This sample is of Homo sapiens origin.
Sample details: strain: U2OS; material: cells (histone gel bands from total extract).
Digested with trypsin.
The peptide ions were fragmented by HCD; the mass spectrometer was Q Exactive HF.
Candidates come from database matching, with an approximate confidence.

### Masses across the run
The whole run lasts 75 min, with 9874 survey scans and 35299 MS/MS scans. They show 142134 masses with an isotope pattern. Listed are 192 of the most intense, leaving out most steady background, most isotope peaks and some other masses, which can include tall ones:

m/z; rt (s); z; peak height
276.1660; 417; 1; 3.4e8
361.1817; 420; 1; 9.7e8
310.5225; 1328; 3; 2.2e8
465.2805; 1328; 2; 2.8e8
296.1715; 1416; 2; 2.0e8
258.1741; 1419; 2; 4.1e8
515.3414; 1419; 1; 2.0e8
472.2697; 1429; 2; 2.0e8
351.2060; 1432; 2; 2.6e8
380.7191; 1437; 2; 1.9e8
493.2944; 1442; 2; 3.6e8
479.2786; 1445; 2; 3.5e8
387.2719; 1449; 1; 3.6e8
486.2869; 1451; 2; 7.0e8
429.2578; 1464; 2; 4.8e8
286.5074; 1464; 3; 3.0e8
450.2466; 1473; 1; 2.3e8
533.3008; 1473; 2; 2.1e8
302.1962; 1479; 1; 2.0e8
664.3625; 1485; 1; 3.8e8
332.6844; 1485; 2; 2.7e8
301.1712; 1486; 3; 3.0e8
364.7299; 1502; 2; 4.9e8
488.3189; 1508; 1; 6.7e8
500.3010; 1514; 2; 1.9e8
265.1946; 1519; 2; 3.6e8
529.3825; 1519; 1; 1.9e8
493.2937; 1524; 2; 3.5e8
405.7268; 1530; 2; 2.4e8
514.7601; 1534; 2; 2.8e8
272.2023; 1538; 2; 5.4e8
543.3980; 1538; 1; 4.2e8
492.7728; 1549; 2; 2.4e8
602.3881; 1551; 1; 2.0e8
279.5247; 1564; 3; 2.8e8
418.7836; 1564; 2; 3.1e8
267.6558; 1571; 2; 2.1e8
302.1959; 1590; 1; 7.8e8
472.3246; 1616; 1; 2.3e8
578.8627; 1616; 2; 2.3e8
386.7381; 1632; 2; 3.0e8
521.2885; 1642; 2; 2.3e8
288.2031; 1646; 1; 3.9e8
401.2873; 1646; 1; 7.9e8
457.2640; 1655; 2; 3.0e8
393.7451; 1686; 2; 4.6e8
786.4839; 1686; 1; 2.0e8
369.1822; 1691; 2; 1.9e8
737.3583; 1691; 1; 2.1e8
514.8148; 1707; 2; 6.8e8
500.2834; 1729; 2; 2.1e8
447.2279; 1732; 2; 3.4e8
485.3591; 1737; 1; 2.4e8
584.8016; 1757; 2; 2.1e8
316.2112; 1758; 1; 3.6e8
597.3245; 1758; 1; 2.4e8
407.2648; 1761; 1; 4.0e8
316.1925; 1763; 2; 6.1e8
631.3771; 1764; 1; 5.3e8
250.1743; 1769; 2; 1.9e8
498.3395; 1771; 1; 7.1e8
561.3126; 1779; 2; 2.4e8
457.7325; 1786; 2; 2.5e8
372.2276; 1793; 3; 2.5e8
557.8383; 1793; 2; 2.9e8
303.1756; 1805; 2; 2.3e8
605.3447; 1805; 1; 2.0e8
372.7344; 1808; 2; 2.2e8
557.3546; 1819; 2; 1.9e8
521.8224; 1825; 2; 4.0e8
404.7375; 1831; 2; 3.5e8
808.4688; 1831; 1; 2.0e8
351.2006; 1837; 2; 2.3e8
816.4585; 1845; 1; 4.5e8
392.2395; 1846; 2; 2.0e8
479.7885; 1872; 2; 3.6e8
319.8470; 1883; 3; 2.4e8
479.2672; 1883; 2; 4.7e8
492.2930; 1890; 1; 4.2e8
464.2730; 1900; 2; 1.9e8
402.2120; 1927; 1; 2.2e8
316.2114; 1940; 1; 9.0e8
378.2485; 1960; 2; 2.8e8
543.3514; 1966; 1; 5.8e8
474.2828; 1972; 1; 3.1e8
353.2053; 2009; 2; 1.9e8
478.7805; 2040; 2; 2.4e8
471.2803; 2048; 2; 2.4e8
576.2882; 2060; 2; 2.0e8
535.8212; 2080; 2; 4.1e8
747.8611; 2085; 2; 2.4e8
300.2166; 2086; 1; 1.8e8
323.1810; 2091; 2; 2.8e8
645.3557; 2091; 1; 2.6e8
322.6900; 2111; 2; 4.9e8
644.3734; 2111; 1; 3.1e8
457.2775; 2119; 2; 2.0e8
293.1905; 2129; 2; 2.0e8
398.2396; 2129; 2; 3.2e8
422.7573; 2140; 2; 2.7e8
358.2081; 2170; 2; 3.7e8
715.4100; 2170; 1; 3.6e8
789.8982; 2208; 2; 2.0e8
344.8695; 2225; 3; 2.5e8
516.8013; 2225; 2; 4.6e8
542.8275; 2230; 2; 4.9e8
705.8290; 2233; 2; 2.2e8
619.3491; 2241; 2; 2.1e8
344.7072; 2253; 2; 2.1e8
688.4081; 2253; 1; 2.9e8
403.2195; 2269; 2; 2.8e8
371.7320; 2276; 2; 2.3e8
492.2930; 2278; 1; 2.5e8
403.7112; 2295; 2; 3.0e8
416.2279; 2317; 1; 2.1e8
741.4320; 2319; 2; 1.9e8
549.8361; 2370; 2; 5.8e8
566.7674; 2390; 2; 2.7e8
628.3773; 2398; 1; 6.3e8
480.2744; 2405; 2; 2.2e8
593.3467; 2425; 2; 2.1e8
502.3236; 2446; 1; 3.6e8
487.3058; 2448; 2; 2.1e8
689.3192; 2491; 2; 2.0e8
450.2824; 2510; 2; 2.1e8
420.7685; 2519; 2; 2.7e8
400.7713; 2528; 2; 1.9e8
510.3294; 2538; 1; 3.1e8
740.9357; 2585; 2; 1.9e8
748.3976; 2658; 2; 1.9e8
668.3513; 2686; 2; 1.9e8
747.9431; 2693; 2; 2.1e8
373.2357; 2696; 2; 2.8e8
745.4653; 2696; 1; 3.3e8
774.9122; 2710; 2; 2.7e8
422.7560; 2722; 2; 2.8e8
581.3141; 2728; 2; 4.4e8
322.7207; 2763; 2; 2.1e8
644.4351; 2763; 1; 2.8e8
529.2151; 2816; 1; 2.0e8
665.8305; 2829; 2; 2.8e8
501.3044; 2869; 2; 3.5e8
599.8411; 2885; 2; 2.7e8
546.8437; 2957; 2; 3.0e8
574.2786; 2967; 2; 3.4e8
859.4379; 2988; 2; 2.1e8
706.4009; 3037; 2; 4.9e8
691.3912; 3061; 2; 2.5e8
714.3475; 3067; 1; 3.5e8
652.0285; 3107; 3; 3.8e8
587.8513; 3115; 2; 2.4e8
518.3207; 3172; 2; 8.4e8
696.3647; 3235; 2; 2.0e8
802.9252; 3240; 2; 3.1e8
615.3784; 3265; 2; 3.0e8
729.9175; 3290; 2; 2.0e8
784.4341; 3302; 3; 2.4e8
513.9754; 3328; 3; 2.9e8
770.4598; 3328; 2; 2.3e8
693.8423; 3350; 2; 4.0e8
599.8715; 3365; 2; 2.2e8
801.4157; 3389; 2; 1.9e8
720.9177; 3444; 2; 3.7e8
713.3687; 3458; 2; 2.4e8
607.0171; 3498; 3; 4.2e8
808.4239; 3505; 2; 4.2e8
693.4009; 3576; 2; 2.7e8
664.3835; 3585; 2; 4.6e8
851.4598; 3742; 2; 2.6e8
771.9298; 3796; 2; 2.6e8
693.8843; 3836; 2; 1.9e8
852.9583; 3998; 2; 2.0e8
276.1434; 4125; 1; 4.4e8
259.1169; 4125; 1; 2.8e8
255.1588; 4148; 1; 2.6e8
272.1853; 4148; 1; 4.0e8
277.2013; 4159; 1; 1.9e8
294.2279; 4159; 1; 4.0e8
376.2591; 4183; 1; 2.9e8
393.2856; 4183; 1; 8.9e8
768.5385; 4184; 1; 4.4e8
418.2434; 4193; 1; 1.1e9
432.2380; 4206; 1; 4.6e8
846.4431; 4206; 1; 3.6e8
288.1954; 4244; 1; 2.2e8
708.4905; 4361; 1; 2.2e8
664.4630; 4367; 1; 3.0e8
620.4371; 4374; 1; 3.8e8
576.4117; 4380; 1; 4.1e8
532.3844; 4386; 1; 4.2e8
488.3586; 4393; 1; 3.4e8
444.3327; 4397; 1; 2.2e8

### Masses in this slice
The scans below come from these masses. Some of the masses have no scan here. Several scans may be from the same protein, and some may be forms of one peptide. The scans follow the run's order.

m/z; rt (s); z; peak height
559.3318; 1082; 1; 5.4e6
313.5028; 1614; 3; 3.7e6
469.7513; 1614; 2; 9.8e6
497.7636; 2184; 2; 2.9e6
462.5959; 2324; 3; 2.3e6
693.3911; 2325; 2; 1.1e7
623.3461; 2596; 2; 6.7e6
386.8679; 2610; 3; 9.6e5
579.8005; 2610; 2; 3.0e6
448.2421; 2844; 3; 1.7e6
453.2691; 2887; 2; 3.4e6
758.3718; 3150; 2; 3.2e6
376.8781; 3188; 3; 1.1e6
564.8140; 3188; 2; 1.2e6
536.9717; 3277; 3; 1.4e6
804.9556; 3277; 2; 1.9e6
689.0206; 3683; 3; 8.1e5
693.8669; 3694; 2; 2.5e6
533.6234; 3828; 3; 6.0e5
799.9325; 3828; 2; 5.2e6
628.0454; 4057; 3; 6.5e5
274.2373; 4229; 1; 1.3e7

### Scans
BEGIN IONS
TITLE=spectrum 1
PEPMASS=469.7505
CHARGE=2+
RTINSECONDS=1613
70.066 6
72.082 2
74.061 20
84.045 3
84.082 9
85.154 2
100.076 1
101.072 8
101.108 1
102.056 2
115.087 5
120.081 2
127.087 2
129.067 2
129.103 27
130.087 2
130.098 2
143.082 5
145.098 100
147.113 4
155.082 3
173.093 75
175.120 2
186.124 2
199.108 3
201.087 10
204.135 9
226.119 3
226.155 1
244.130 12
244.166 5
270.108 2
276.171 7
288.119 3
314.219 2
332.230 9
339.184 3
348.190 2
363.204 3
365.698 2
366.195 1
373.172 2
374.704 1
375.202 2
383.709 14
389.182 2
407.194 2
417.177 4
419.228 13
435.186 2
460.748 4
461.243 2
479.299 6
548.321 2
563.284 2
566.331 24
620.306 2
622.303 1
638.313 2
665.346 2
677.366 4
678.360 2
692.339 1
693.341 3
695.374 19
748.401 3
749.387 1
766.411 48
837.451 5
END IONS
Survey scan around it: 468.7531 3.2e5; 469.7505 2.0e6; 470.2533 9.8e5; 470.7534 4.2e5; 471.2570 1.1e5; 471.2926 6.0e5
Candidate peptides:
1. TAAESFKGK	99%
From: Protein disulfide-isomerase (P4HB, P07237)
Peak assignments:
- y1, 147.113
- y2, 204.135
- y3, 332.230
- y4, 479.299
- y5, 566.331
- y6, 695.374
- y6^2+, 348.190
- y7, 766.411
- y7^2+, 383.709
- y8, 837.451
- y8^2+, 419.228
- b2, 173.093
- b3, 244.130
- b4, 373.172
- y1-H2O, 129.103
- y1-NH3, 130.087
- y2-H2O, 186.124
- y3-H2O, 314.219
- y5-H2O, 548.321
- y6-H2O, 677.366
- y6-H2O^2+, 339.184
- y7-H2O, 748.401
- y7-NH3, 749.387
- y7-H2O^2+, 374.704
- b2-H2O, 155.082
- b3-H2O, 226.119
- a1, 74.061
- a2, 145.098
- prec-H2O^2+, 460.748
- prec-NH3^2+, 461.243
- internal AA-CO, 115.087
- internal AA, 143.082
- internal AE, 201.087
- internal AES-H2O, 270.108
- internal FK, 276.171
- internal AES, 288.119
- internal SFK, 363.204
- internal AESF, 435.186
- imm(E-H2O), 84.045
- imm(K-NH3), 84.082
- imm(K), 101.108
- imm(E), 102.056
- imm(F), 120.081

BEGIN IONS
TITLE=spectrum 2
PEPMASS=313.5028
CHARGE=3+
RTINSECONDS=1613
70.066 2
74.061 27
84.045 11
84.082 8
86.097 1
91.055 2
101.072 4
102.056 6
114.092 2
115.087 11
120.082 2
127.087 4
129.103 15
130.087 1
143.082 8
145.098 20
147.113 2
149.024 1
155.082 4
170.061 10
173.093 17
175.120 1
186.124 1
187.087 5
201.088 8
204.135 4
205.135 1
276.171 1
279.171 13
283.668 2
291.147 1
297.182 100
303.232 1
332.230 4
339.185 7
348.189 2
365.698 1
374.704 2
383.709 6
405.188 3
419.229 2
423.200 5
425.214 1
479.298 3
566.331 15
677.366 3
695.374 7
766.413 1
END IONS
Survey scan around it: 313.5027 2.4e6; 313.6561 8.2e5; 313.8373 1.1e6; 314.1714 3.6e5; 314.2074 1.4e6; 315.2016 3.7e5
The same neutral mass as scan 1, in a different charge state and at about the same time. The peaks in common include that scan's y3, y4, y5, y6, y6^2+, y7, y7^2+ and y8^2+.
Candidate peptides:
1. TAAESFKGK	99%
From: Protein disulfide-isomerase (P4HB, P07237)
Peak assignments:
- y1, 147.113
- y1^2+, 74.061
- y2, 204.135
- y3, 332.230
- y4, 479.298
- y5, 566.331
- y5^2+, 283.668
- y6, 695.374
- y6^2+, 348.189
- y7, 766.413
- y7^2+, 383.709
- y8^2+, 419.229
- b2, 173.093
- y1-H2O, 129.103
- y1-NH3, 130.087
- y2-H2O, 186.124
- y6-H2O, 677.366
- y6-H2O^2+, 339.185
- y7-H2O^2+, 374.704
- b2-H2O, 155.082
- a2, 145.098
- imm(E-H2O), 84.045
- imm(K-NH3), 84.082
- imm(E), 102.056
- imm(F), 120.082

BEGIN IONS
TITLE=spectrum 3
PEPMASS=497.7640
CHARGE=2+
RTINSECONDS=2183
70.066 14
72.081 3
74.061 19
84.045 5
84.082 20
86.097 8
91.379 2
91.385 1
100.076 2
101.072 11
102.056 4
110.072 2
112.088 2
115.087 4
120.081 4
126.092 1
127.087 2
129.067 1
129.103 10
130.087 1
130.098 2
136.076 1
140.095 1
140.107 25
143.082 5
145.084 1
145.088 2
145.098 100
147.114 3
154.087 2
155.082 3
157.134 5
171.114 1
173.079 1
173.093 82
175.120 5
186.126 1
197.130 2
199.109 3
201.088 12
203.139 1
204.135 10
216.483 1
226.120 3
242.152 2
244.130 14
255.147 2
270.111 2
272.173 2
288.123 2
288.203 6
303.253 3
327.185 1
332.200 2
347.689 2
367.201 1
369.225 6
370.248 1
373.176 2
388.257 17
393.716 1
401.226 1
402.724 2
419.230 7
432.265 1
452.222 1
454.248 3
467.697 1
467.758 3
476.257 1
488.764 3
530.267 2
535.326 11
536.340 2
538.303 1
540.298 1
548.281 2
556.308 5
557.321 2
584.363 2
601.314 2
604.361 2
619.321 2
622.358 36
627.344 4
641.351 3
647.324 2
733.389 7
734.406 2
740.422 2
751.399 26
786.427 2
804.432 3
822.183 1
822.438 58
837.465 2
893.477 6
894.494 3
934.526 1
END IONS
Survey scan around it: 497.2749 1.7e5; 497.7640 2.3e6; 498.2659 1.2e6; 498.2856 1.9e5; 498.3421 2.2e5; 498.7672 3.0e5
Against scan 2, this peptide measures about 56.03 Da heavier. Shared peaks include that scan's b2, y1 and y2. Shifted by that mass: scan 2's y3 to 388.257, y4 to 535.326, y5 to 622.358, y6 to 751.399, y7 to 822.438.
Candidate peptides:
1. TAAESFK[Propionyl]GK	90%
From: Protein disulfide-isomerase (P4HB, P07237)
Peak assignments:
- y1, 147.114
- y2, 204.135
- y3, 388.257
- y4, 535.326
- y5, 622.358
- y6, 751.399
- y7, 822.438
- y8, 893.477
- b2, 173.093
- b3, 244.130
- b4, 373.176
- y1-H2O, 129.103
- y1-NH3, 130.087
- y2-H2O, 186.126
- y3-H2O, 370.248
- y6-H2O, 733.389
- y6-H2O^2+, 367.201
- y7-H2O, 804.432
- b2-H2O, 155.082
- b3-H2O, 226.120
- a1, 74.061
- a2, 145.098
- prec-H2O^2+, 488.764
- internal AA-CO, 115.087
- internal AA, 143.082
- internal AE, 201.088
- internal K[Propionyl]G, 242.152
- internal AES-H2O, 270.111
- internal AES, 288.123
- internal FK[Propionyl], 332.200
- internal SFK[Propionyl], 419.230
- imm(E-H2O), 84.045
- imm(K-NH3), 84.082
- imm(E), 102.056
- imm(F), 120.081

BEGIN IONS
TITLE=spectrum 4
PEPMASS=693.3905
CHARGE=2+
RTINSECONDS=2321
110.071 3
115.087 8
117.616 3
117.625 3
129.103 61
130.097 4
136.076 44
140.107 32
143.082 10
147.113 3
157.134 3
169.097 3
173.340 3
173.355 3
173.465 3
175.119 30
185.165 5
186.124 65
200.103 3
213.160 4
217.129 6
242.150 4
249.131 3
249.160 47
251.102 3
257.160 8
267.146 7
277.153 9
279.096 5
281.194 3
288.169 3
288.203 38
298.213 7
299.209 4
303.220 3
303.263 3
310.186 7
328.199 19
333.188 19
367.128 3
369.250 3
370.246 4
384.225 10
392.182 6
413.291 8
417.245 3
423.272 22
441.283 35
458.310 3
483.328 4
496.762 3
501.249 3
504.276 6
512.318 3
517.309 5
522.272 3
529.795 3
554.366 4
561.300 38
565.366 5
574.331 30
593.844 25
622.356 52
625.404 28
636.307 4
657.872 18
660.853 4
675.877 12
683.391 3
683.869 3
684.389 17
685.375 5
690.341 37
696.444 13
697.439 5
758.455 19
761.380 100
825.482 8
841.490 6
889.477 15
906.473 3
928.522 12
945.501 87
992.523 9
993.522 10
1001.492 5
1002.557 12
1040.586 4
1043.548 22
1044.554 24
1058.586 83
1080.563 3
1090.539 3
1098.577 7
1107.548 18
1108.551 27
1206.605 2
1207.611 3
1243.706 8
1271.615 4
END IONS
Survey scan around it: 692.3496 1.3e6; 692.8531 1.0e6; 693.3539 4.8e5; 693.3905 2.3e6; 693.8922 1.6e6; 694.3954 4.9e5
Candidate peptides:
1. AAGKLK[Propionyl]AEGSEIR	90%
From: Protein disulfide-isomerase (P4HB, P07237)
Peak assignments:
- y1, 175.119
- y2, 288.203
- y3, 417.245
- y4, 504.276
- y5, 561.300
- y6, 690.341
- y7, 761.380
- y8, 945.501
- y9, 1058.586
- y9^2+, 529.795
- y10^2+, 593.844
- y11, 1243.706
- y11^2+, 622.356
- y12^2+, 657.872
- b2, 143.082
- b3, 200.103
- b4, 328.199
- b5, 441.283
- b6, 625.404
- b7, 696.444
- b8, 825.482
- b11, 1098.577
- b4-H2O, 310.186
- b5-H2O, 423.272
- b11-H2O, 1080.563
- a2, 115.087
- a5, 413.291
- prec-H2O^2+, 684.389
- internal GK, 186.124
- internal AGK, 257.160
- internal LK[Propionyl], 298.213
- internal GKL, 299.209
- internal LK[Propionyl]A, 369.250
- internal AGKL, 370.246
- internal GKLK[Propionyl], 483.328

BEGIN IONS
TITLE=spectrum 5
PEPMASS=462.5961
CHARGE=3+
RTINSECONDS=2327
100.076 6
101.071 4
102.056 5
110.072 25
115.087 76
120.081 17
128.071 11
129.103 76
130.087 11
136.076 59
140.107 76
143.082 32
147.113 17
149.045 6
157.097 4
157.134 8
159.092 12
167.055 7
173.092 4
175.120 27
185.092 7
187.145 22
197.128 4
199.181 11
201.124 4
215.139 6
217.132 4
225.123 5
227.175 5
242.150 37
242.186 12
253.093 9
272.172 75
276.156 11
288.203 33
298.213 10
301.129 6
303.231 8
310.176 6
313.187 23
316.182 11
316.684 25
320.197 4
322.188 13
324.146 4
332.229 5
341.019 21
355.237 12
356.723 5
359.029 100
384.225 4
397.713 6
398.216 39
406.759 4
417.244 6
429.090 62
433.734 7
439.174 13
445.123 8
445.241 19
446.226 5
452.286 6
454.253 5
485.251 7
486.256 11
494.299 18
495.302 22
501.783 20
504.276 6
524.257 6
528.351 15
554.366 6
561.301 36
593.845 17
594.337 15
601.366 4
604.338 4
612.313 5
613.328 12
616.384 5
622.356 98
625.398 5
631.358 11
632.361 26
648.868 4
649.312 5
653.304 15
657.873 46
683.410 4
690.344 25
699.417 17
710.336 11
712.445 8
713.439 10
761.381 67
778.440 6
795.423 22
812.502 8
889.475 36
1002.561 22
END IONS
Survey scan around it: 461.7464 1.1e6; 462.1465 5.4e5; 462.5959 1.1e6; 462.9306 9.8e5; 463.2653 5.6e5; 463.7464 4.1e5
The same neutral mass as scan 4, in a different charge state and at about the same time. A modification may sit on another residue here, which would move the fragments between the two sites. Recurring here: that scan's y3, y4, y5, y6, y7, y10^2+, y11^2+ and y12^2+.
Candidate peptides:
1. AAGK[Propionyl]LKAEGSEIR	90%
From: Protein disulfide-isomerase (P4HB, P07237)
Peak assignments:
- y1, 175.120
- y2, 288.203
- y3, 417.244
- y4, 504.276
- y5, 561.301
- y6, 690.344
- y7, 761.381
- y8, 889.475
- y8^2+, 445.241
- y9, 1002.561
- y9^2+, 501.783
- y10^2+, 593.845
- y11^2+, 622.356
- y12^2+, 657.873
- b2, 143.082
- b4, 384.225
- y12-H2O^2+, 648.868
- a2, 115.087
- internal AGK[Propionyl], 313.187
- internal GK[Propionyl]L, 355.237
- imm(E), 102.056

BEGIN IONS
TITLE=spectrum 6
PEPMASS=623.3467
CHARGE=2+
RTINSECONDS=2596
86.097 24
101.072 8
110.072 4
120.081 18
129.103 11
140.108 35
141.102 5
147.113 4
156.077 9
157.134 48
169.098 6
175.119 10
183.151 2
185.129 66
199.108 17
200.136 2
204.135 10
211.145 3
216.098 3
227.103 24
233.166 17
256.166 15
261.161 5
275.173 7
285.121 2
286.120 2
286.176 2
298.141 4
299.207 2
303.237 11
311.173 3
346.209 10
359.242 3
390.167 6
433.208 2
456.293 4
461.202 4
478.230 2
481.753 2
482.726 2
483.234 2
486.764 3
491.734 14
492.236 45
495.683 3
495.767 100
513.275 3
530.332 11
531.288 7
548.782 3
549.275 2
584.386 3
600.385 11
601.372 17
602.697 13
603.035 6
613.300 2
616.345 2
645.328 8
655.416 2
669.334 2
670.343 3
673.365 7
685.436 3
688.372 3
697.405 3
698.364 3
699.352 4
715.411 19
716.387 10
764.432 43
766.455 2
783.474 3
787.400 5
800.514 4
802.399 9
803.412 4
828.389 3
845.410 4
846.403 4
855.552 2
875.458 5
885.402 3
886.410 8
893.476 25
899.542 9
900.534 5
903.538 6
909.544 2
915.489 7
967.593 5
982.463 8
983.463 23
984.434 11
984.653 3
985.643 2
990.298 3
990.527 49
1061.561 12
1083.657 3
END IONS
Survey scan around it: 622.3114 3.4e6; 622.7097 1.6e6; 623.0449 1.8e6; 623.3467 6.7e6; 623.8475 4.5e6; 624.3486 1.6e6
Candidate peptides:
1. ALAPEYAK[Propionyl]AAGK	90%
From: Protein disulfide-isomerase (P4HB, P07237)
Peak assignments:
- y1, 147.113
- y2, 204.135
- y3, 275.173
- y4, 346.209
- y5, 530.332
- y6, 601.372
- y7, 764.432
- y8, 893.476
- y9, 990.527
- y9^2+, 495.767
- y10, 1061.561
- y10^2+, 531.288
- b2, 185.129
- b3, 256.166
- b6, 645.328
- y1-H2O, 129.103
- y8-H2O, 875.458
- y9-H2O^2+, 486.764
- b10-NH3^2+, 513.275
- a2, 157.134
- internal AP-CO, 141.102
- internal AP, 169.098
- internal PE-CO, 199.108
- internal PE, 227.103
- internal APE, 298.141
- internal PEY, 390.167
- internal APEY, 461.202
- imm(L/I), 86.097

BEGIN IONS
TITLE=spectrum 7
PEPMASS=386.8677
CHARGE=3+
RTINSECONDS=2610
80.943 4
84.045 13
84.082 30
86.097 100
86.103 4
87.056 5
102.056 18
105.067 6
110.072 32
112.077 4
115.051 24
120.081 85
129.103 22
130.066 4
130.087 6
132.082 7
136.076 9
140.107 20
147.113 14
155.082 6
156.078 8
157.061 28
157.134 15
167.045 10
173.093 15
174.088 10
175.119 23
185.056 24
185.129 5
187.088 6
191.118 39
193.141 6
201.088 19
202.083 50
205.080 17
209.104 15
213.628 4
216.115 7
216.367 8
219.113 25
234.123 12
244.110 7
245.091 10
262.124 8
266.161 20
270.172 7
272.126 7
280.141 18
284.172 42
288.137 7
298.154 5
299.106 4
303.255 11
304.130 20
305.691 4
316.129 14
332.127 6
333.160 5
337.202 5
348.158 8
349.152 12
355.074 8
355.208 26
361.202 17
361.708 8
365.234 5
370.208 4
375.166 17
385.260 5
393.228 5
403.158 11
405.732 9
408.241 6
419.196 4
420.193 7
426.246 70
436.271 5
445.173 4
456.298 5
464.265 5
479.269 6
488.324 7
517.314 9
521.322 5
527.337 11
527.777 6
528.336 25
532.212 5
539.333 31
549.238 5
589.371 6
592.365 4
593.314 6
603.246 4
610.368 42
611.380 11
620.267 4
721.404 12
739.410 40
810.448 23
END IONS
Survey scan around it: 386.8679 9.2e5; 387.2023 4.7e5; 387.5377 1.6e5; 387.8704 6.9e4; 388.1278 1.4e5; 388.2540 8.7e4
Candidate peptides:
1. SNFAEALAAHK	99%
From: Protein disulfide-isomerase (P4HB, P07237)
Peak assignments:
- y1, 147.113
- y2, 284.172
- y3, 355.208
- y4, 426.246
- y4^2+, 213.628
- y5, 539.333
- y5^2+, 270.172
- y6, 610.368
- y6^2+, 305.691
- y7, 739.410
- y7^2+, 370.208
- y8, 810.448
- y8^2+, 405.732
- y9^2+, 479.269
- b2, 202.083
- b3, 349.152
- b4, 420.193
- b5, 549.238
- b6, 620.267
- y1-H2O, 129.103
- y1-NH3, 130.087
- y2-H2O, 266.161
- y7-H2O, 721.404
- y7-H2O^2+, 361.202
- y10-NH3^2+, 527.777
- b2-NH3, 185.056
- b3-NH3, 332.127
- b4-NH3, 403.158
- b5-NH3, 532.212
- b6-NH3, 603.246
- a2, 174.088
- internal AL-CO, 157.134
- internal AE-CO, 173.093
- internal AL, 185.129
- internal FA-CO, 191.118
- internal AE, 201.088
- internal AH, 209.104
- internal FA, 219.113
- internal AEA, 272.126
- internal AAH, 280.141
- internal FAE, 348.158
- internal LAAH, 393.228
- internal FAEA, 419.196
- imm(E-H2O), 84.045
- imm(K-NH3), 84.082
- imm(L/I), 86.097
- imm(N), 87.056
- imm(E), 102.056
- imm(H), 110.072
- imm(F), 120.081

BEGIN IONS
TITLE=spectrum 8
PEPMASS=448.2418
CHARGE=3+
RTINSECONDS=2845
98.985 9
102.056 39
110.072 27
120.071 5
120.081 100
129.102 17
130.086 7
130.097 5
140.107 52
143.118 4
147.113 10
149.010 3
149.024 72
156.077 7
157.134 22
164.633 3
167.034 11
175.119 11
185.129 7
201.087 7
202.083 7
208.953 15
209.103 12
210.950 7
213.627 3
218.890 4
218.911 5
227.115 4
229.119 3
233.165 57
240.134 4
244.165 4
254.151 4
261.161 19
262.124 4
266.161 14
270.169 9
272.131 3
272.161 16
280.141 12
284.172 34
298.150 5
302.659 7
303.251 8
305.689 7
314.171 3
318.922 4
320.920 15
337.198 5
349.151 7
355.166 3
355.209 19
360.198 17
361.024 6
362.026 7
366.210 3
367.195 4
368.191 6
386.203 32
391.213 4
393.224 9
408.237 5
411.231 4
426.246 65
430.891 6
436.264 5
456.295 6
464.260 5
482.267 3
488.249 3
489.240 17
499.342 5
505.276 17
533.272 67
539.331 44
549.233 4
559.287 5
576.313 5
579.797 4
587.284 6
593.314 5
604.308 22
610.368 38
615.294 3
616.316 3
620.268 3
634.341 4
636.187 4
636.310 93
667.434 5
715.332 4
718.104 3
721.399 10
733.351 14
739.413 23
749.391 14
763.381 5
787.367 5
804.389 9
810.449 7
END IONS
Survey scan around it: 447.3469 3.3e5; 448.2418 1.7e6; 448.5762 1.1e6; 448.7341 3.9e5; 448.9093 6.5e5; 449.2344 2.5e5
Relative to scan 7, the neutral mass is about 184.12 Da heavier. Shared peaks include scan 7's y4, y4^2+, y5, y5^2+, y6, y6^2+, y7 and y8. Shifted by that mass: scan 7's b2 to 386.203 (b3 here), b3 to 533.272 (b4 here), b4 to 604.308 (b5 here), b5 to 733.351 (b6 here), b6 to 804.389 (b7 here).
Candidate peptides:
1. [Propionyl]-KSNFAEALAAHK	70%
2. K[Propionyl]SNFAEALAAHK	20%
The doubt is over which residue is modified.
From: Protein disulfide-isomerase (P4HB, P07237)
Peak assignments (first sequence):
- y1, 147.113
- y2, 284.172
- y3, 355.209
- y4, 426.246
- y4^2+, 213.627
- y5, 539.331
- y5^2+, 270.169
- y6, 610.368
- y6^2+, 305.689
- y7, 739.413
- y8, 810.449
- y11^2+, 579.797
- b1, 185.129
- b2, 272.161
- b3, 386.203
- b4, 533.272
- b5, 604.308
- b5^2+, 302.659
- b6, 733.351
- b7, 804.389
- y1-H2O, 129.102
- y1-NH3, 130.086
- y2-H2O, 266.161
- y3-H2O, 337.198
- y4-H2O, 408.237
- y7-H2O, 721.399
- b2-H2O, 254.151
- b3-H2O, 368.191
- b5-NH3, 587.284
- b7-NH3, 787.367
- a1, 157.134
- a2, 244.165
- a4, 505.276
- a5, 576.313
- internal AE, 201.087
- internal SN, 202.083
- internal AH, 209.103
- internal AAH, 280.141
- internal EAL, 314.171
- internal SNF, 349.151
- internal LAAH, 393.224
- imm(E), 102.056
- imm(H), 110.072
- imm(F), 120.081

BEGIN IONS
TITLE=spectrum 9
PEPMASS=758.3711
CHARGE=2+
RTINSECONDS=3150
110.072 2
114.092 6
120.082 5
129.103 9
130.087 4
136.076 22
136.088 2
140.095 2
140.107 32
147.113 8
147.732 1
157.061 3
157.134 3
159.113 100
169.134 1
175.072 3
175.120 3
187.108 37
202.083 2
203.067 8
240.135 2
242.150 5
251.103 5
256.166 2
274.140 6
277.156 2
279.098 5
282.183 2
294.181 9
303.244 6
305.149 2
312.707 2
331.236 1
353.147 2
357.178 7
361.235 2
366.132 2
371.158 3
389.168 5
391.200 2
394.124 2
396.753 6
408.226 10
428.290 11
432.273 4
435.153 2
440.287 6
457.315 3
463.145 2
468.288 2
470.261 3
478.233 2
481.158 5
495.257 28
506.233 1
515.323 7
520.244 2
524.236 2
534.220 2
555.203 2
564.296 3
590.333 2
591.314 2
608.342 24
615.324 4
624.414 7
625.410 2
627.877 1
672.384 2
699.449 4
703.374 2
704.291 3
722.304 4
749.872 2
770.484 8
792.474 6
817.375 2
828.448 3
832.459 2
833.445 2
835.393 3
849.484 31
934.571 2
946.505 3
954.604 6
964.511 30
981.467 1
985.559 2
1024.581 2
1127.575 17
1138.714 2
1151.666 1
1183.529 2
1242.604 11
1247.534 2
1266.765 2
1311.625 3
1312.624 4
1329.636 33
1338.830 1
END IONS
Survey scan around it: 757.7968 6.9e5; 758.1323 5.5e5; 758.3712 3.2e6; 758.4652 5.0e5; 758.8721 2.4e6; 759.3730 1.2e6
Candidate peptides:
1. SVSDYDGK[Propionyl]LSNFK	90%
From: Protein disulfide-isomerase (P4HB, P07237)
Peak assignments:
- y1, 147.113
- y2, 294.181
- y3, 408.226
- y4, 495.257
- y5, 608.342
- y7, 849.484
- y8, 964.511
- y9, 1127.575
- y9^2+, 564.296
- y10, 1242.604
- y11, 1329.636
- b2, 187.108
- b3, 274.140
- b4, 389.168
- y1-H2O, 129.103
- y1-NH3, 130.087
- y2-NH3, 277.156
- y3-NH3, 391.200
- y4-NH3, 478.233
- y5-H2O, 590.333
- y5-NH3, 591.314
- y7-NH3, 832.459
- y8-H2O, 946.505
- y11-H2O, 1311.625
- b4-H2O, 371.158
- b5-H2O, 534.220
- a2, 159.113
- internal SD-CO, 175.072
- internal SN, 202.083
- internal SD, 203.067
- internal GK[Propionyl], 242.150
- internal DY-CO, 251.103
- internal DY, 279.098
- internal DGK[Propionyl], 357.178
- internal SDY, 366.132
- internal DYD, 394.124
- internal DGK[Propionyl]L, 470.261
- internal SDYD, 481.158
- internal YDGK[Propionyl], 520.244
- imm(F), 120.082
- imm(Y), 136.076
- y11-H2O iso1, 1312.624

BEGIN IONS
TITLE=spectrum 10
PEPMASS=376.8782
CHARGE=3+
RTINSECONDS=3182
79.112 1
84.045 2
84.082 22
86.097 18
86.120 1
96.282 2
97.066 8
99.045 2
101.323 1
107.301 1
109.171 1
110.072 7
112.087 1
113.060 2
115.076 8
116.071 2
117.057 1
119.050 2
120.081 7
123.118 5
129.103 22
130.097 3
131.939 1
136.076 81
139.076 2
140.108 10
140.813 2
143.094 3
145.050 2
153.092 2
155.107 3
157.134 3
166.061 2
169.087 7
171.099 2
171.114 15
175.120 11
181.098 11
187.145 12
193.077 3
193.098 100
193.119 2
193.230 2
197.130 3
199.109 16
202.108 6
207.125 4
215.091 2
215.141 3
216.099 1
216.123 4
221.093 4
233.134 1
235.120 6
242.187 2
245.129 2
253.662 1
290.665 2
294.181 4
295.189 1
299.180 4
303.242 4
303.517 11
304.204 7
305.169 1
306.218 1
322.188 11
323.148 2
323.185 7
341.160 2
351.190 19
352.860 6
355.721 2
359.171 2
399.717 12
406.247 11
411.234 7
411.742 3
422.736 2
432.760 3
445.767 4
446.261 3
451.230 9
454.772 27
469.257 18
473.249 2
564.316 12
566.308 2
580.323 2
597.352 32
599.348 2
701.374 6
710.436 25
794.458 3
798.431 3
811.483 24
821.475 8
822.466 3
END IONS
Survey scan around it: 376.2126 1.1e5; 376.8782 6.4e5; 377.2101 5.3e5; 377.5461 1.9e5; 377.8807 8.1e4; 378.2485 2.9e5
Candidate peptides:
1. GYPTIKFFR	99%
From: Protein disulfide-isomerase (P4HB, P07237)
Peak assignments:
- y1, 175.120
- y2, 322.188
- y3, 469.257
- y4, 597.352
- y4^2+, 299.180
- y5, 710.436
- y5^2+, 355.721
- y6, 811.483
- y6^2+, 406.247
- y7^2+, 454.772
- y7^3+, 303.517
- b2, 221.093
- y4-NH3, 580.323
- y4-NH3^2+, 290.665
- y6-NH3, 794.458
- y7-H2O^2+, 445.767
- y7-NH3^2+, 446.261
- a2, 193.098
- internal PT-CO, 171.114
- internal PT-H2O, 181.098
- internal TI-CO, 187.145
- internal TI-H2O, 197.130
- internal PT, 199.109
- internal TI, 215.141
- internal IK, 242.187
- imm(K-NH3), 84.082
- imm(L/I), 86.097
- imm(R-NH3), 112.087
- imm(F), 120.081
- imm(Y), 136.076

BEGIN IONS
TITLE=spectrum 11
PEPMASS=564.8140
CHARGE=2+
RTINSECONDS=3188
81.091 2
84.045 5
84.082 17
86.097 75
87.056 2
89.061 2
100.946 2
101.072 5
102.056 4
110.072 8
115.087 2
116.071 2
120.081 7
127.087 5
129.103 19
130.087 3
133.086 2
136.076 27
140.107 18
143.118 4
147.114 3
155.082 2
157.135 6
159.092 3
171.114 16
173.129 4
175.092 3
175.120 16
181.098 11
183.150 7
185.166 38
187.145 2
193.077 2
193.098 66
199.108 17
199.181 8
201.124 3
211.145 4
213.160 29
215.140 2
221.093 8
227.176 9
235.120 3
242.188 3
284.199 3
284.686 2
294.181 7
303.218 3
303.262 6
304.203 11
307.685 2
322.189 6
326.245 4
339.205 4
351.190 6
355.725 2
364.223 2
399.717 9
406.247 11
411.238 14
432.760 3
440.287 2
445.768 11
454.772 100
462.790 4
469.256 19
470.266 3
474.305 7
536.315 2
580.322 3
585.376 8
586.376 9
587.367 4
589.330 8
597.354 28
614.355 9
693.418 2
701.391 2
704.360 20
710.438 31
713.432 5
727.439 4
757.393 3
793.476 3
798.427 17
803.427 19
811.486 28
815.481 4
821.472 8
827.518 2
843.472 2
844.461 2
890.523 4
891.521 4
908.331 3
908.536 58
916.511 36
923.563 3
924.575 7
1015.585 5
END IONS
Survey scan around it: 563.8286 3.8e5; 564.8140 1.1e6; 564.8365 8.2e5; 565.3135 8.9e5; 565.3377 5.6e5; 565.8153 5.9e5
The same neutral mass as scan 10, at another charge and at about the same time. Shared peaks include scan 10's y2, y3, y4, y5, y5^2+, y6, y6^2+ and y7^2+.
Candidate peptides:
1. GYPTIKFFR	99%
From: Protein disulfide-isomerase (P4HB, P07237)
Peak assignments:
- y1, 175.120
- y2, 322.189
- y3, 469.256
- y4, 597.354
- y5, 710.438
- y5^2+, 355.725
- y6, 811.486
- y6^2+, 406.247
- y7, 908.536
- y7^2+, 454.772
- b2, 221.093
- y4-NH3, 580.322
- y5-NH3, 693.418
- y6-H2O, 793.476
- y7-H2O, 890.523
- y7-H2O^2+, 445.768
- a2, 193.098
- internal PT-CO, 171.114
- internal PT-H2O, 181.098
- internal TI-CO, 187.145
- internal PT, 199.108
- internal TI, 215.140
- internal IK, 242.188
- internal PTIK, 440.287
- imm(K-NH3), 84.082
- imm(L/I), 86.097
- imm(F), 120.081
- imm(Y), 136.076

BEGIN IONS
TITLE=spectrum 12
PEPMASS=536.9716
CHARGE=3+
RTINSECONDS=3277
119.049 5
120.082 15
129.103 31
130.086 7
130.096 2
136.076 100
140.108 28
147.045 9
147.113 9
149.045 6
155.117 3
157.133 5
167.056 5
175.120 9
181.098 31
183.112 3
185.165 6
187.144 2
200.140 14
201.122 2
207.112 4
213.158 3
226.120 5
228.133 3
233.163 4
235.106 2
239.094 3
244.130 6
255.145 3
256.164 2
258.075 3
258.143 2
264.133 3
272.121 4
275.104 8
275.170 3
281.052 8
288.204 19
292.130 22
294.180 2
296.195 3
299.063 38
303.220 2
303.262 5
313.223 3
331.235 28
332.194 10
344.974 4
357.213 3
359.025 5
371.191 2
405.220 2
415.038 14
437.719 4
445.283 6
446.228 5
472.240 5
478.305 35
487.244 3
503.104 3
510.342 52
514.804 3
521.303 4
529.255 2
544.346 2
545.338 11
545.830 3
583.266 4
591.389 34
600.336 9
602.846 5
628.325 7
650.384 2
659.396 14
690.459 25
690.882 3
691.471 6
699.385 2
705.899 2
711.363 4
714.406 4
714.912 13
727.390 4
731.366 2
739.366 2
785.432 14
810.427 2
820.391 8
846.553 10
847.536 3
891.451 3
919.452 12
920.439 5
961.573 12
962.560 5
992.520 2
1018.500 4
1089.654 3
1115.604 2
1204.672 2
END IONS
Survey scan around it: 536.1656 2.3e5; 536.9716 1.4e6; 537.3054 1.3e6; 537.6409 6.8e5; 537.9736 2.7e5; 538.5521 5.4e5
Candidate peptides:
1. YQLDKDGVVLFK[Propionyl]K	90%
From: Protein disulfide-isomerase (P4HB, P07237)
Peak assignments:
- y1, 147.113
- y2, 331.235
- y3, 478.305
- y4, 591.389
- y4^2+, 296.195
- y5, 690.459
- y7, 846.553
- y8, 961.573
- y9, 1089.654
- y9^2+, 545.338
- y10^2+, 602.846
- y11^2+, 659.396
- b2, 292.130
- b3, 405.220
- b7, 820.391
- b8, 919.452
- y1-H2O, 129.103
- y1-NH3, 130.086
- y2-H2O, 313.223
- y11-H2O^2+, 650.384
- y12-H2O^2+, 714.406
- y12-NH3^2+, 714.912
- b2-NH3, 275.104
- a2, 264.133
- internal VL-CO, 185.165
- internal VL, 213.158
- internal DK, 244.130
- internal GVV, 256.164
- internal LDK, 357.213
- internal DGVV, 371.191
- internal LFK[Propionyl], 445.283
- internal LDKD, 472.240
- imm(F), 120.082
- imm(Y), 136.076

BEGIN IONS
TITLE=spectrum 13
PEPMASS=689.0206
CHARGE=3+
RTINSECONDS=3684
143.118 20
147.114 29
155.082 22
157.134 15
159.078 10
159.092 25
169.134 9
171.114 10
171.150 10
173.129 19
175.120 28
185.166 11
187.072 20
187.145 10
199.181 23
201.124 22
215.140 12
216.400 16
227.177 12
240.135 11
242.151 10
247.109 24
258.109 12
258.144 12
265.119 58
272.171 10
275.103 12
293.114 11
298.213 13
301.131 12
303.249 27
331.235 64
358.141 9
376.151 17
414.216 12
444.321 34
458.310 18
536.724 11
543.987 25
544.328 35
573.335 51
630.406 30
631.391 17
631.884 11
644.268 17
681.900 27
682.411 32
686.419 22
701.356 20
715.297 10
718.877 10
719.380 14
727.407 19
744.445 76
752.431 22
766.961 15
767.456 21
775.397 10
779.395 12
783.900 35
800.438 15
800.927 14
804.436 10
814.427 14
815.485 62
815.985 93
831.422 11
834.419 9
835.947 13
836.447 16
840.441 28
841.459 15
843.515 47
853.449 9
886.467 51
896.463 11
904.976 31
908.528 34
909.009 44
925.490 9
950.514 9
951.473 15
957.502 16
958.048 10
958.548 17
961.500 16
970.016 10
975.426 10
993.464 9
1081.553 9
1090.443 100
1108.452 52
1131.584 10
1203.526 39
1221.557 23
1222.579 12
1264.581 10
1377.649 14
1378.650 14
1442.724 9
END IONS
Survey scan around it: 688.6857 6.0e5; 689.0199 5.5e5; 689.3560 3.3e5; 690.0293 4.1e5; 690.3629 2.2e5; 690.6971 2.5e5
Candidate peptides:
1. EYTAGREADDIVNWLK[Propionyl]K isolated at M+1	85%
From: Protein disulfide-isomerase (P4HB, P07237)
Peak assignments:
- y1, 147.114
- y2, 331.235
- y3, 444.321
- y4, 630.406
- y5, 744.445
- y6, 843.515
- y13^2+, 800.438
- y14^2+, 835.947
- y15^2+, 886.467
- b2, 293.114
- b10, 1108.452
- b11, 1221.557
- y5-NH3, 727.407
- b2-H2O, 275.103
- b3-H2O, 376.151
- b9-H2O, 975.426
- b10-H2O, 1090.443
- b11-H2O, 1203.526
- a2, 265.119
- internal NWL, 414.216
- imm(W), 159.092
- y14^2+ iso1, 836.447

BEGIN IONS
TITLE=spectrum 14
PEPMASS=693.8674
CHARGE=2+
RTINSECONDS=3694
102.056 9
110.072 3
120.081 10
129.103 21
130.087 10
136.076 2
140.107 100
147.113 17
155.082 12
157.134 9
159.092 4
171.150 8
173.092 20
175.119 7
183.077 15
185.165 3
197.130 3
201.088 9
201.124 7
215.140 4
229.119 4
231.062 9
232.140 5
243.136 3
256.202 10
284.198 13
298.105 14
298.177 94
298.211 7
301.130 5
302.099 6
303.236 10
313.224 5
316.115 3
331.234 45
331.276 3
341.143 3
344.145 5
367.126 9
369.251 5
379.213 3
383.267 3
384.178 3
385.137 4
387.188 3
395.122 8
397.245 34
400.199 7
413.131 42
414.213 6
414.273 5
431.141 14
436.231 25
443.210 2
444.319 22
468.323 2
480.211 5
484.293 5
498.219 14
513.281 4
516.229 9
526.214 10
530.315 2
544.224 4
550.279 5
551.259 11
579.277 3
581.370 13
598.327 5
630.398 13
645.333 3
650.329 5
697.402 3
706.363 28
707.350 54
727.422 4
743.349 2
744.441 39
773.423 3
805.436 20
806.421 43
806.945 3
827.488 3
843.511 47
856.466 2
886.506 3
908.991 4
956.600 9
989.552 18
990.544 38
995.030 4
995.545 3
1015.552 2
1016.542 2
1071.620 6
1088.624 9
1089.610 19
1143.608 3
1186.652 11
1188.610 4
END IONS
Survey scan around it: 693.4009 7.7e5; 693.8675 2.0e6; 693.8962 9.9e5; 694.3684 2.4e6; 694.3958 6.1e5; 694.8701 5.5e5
Candidate peptides:
1. EADDIVNWLK[Propionyl]K	90%
From: Protein disulfide-isomerase (P4HB, P07237)
Peak assignments:
- y1, 147.113
- y2, 331.234
- y3, 444.319
- y4, 630.398
- y5, 744.441
- y6, 843.511
- y7, 956.600
- y8, 1071.620
- y9, 1186.652
- b2, 201.088
- b3, 316.115
- b4, 431.141
- b5, 544.224
- y1-H2O, 129.103
- y1-NH3, 130.087
- y2-H2O, 313.224
- y5-NH3, 727.422
- b2-H2O, 183.077
- b3-H2O, 298.105
- b4-H2O, 413.131
- b5-H2O, 526.214
- a1, 102.056
- a2, 173.092
- a5, 516.229
- internal ADD, 302.099
- internal DDI, 344.145
- internal VNW, 400.199
- internal NWL, 414.213
- internal WLK[Propionyl], 484.293
- internal IVNW, 513.281
- imm(W), 159.092

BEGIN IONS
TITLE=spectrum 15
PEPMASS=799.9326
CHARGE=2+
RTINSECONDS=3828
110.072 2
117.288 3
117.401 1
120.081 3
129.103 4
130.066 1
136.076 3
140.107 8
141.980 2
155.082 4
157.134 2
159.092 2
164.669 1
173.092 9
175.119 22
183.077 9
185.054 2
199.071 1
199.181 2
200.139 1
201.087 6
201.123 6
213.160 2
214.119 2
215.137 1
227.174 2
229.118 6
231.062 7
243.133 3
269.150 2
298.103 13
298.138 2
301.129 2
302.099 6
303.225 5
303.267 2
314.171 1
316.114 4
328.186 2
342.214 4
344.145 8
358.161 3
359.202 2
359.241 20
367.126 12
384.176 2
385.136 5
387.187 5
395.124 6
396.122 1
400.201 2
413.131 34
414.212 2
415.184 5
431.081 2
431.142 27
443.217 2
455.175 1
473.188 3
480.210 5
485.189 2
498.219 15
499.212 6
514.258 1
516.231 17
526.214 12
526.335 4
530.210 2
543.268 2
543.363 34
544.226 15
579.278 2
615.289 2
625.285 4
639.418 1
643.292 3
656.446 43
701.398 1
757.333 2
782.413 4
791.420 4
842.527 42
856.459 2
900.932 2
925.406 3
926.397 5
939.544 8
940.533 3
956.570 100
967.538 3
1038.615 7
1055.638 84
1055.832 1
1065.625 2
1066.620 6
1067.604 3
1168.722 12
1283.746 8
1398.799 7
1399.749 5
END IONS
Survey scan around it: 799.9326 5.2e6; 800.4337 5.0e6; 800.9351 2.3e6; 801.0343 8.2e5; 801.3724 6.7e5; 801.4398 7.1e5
Compared with scan 14, this peptide measures about 212.13 Da heavier. Recurring here: that scan's b2, b3, b4 and b5. Shifted by that mass: scan 14's y1 to 359.241 (y2 here), y2 to 543.363 (y3 here), y3 to 656.446 (y4 here), y4 to 842.527 (y5 here), y5 to 956.570 (y6 here).
Candidate peptides:
1. EADDIVNWLK[Propionyl]K[Propionyl]R	90%
From: Protein disulfide-isomerase (P4HB, P07237)
Peak assignments:
- y1, 175.119
- y2, 359.241
- y3, 543.363
- y4, 656.446
- y5, 842.527
- y6, 956.570
- y7, 1055.638
- y8, 1168.722
- y9, 1283.746
- b2, 201.087
- b3, 316.114
- b4, 431.142
- b5, 544.226
- b6, 643.292
- b7, 757.333
- y2-NH3, 342.214
- y3-NH3, 526.335
- y4-NH3, 639.418
- y6-NH3, 939.544
- y7-NH3, 1038.615
- b2-H2O, 183.077
- b3-H2O, 298.103
- b4-H2O, 413.131
- b5-H2O, 526.214
- b6-H2O, 625.285
- b8-H2O, 925.406
- b8-NH3, 926.397
- a2, 173.092
- a5, 516.231
- prec-NH3^2+, 791.420
- internal DI-CO, 201.123
- internal IV, 213.160
- internal VN, 214.119
- internal DI, 229.118
- internal DD, 231.062
- internal NW, 301.129
- internal ADD, 302.099
- internal DIV, 328.186
- internal DDI, 344.145
- internal VNW, 400.201
- internal NWL, 414.212
- internal ADDI, 415.184
- internal DDIV, 443.217
- imm(W), 159.092

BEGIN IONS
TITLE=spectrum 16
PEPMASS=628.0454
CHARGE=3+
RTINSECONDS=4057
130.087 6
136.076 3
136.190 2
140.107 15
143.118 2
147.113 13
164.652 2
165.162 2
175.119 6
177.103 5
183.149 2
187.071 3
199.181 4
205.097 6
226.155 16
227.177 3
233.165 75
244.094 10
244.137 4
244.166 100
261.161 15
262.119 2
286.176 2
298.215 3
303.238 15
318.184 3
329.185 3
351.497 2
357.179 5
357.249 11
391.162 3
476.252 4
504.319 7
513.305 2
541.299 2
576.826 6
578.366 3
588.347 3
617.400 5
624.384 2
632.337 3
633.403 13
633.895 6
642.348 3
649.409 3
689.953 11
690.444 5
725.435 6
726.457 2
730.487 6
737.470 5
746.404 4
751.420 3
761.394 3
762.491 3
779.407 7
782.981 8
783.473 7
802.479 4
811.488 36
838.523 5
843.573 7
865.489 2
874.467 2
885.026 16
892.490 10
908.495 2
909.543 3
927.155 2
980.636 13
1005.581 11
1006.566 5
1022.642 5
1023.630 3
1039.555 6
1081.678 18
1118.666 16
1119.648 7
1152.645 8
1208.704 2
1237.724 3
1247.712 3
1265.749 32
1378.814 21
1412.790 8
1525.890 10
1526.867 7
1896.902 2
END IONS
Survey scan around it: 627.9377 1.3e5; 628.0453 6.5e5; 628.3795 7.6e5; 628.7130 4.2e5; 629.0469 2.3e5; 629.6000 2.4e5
Candidate peptides:
1. IFGGEIK[Propionyl]THILLFLPK	90%
From: Protein disulfide-isomerase (P4HB, P07237)
Peak assignments:
- y1, 147.113
- y2, 244.166
- y3, 357.249
- y4, 504.319
- y5, 617.400
- y6, 730.487
- y7, 843.573
- y8, 980.636
- y9, 1081.678
- y10^2+, 633.403
- y11^2+, 689.953
- y13^2+, 782.981
- y14^2+, 811.488
- y15^2+, 885.026
- b2, 261.161
- b3, 318.184
- b9, 1039.555
- b10, 1152.645
- b10^2+, 576.826
- b12, 1378.814
- b13, 1525.890
- y1-NH3, 130.087
- y2-H2O, 226.155
- y14-H2O^2+, 802.479
- b11-H2O, 1247.712
- a2, 233.165
- internal FG-CO, 177.103
- internal GE, 187.071
- internal IL-CO, 199.181
- internal FG, 205.097
- internal IL, 227.177
- internal GGE, 244.094
- internal FGG, 262.119
- internal K[Propionyl]T, 286.176
- internal IK[Propionyl], 298.215
- internal GGEI, 357.179
- internal FGGE, 391.162

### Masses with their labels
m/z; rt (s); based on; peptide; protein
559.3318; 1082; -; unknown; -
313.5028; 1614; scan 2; TAAESFKGK; P4HB
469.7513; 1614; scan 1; TAAESFKGK; P4HB
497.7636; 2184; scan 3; TAAESFK[Propionyl]GK; P4HB
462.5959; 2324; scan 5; AAGK[Propionyl]LKAEGSEIR; P4HB
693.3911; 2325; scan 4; AAGKLK[Propionyl]AEGSEIR; P4HB
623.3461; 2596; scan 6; ALAPEYAK[Propionyl]AAGK; P4HB
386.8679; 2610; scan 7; SNFAEALAAHK; P4HB
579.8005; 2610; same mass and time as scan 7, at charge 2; SNFAEALAAHK; P4HB
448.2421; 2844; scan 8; [Propionyl]-KSNFAEALAAHK (site uncertain); P4HB
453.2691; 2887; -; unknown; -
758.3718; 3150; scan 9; SVSDYDGK[Propionyl]LSNFK; P4HB
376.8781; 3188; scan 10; GYPTIKFFR; P4HB
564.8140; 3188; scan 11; GYPTIKFFR; P4HB
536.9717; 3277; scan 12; YQLDKDGVVLFK[Propionyl]K; P4HB
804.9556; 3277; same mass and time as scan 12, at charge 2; YQLDKDGVVLFK[Propionyl]K; P4HB
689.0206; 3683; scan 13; EYTAGREADDIVNWLK[Propionyl]K isolated at M+1; P4HB
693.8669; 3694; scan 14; EADDIVNWLK[Propionyl]K; P4HB
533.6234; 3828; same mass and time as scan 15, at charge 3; EADDIVNWLK[Propionyl]K[Propionyl]R; P4HB
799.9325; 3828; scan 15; EADDIVNWLK[Propionyl]K[Propionyl]R; P4HB
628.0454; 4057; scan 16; IFGGEIK[Propionyl]THILLFLPK; P4HB
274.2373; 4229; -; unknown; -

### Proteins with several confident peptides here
- Scans 1, 2, 3, 4, 5, 6, 7, 8, 9, 10, 11, 12, 13, 14, 15 and 16: 12 peptides of Protein disulfide-isomerase (P4HB, P07237). These scans cover residues 31-42, 58-78, 98-106, 115-132, 196-208 and 248-285 of its 508 residues.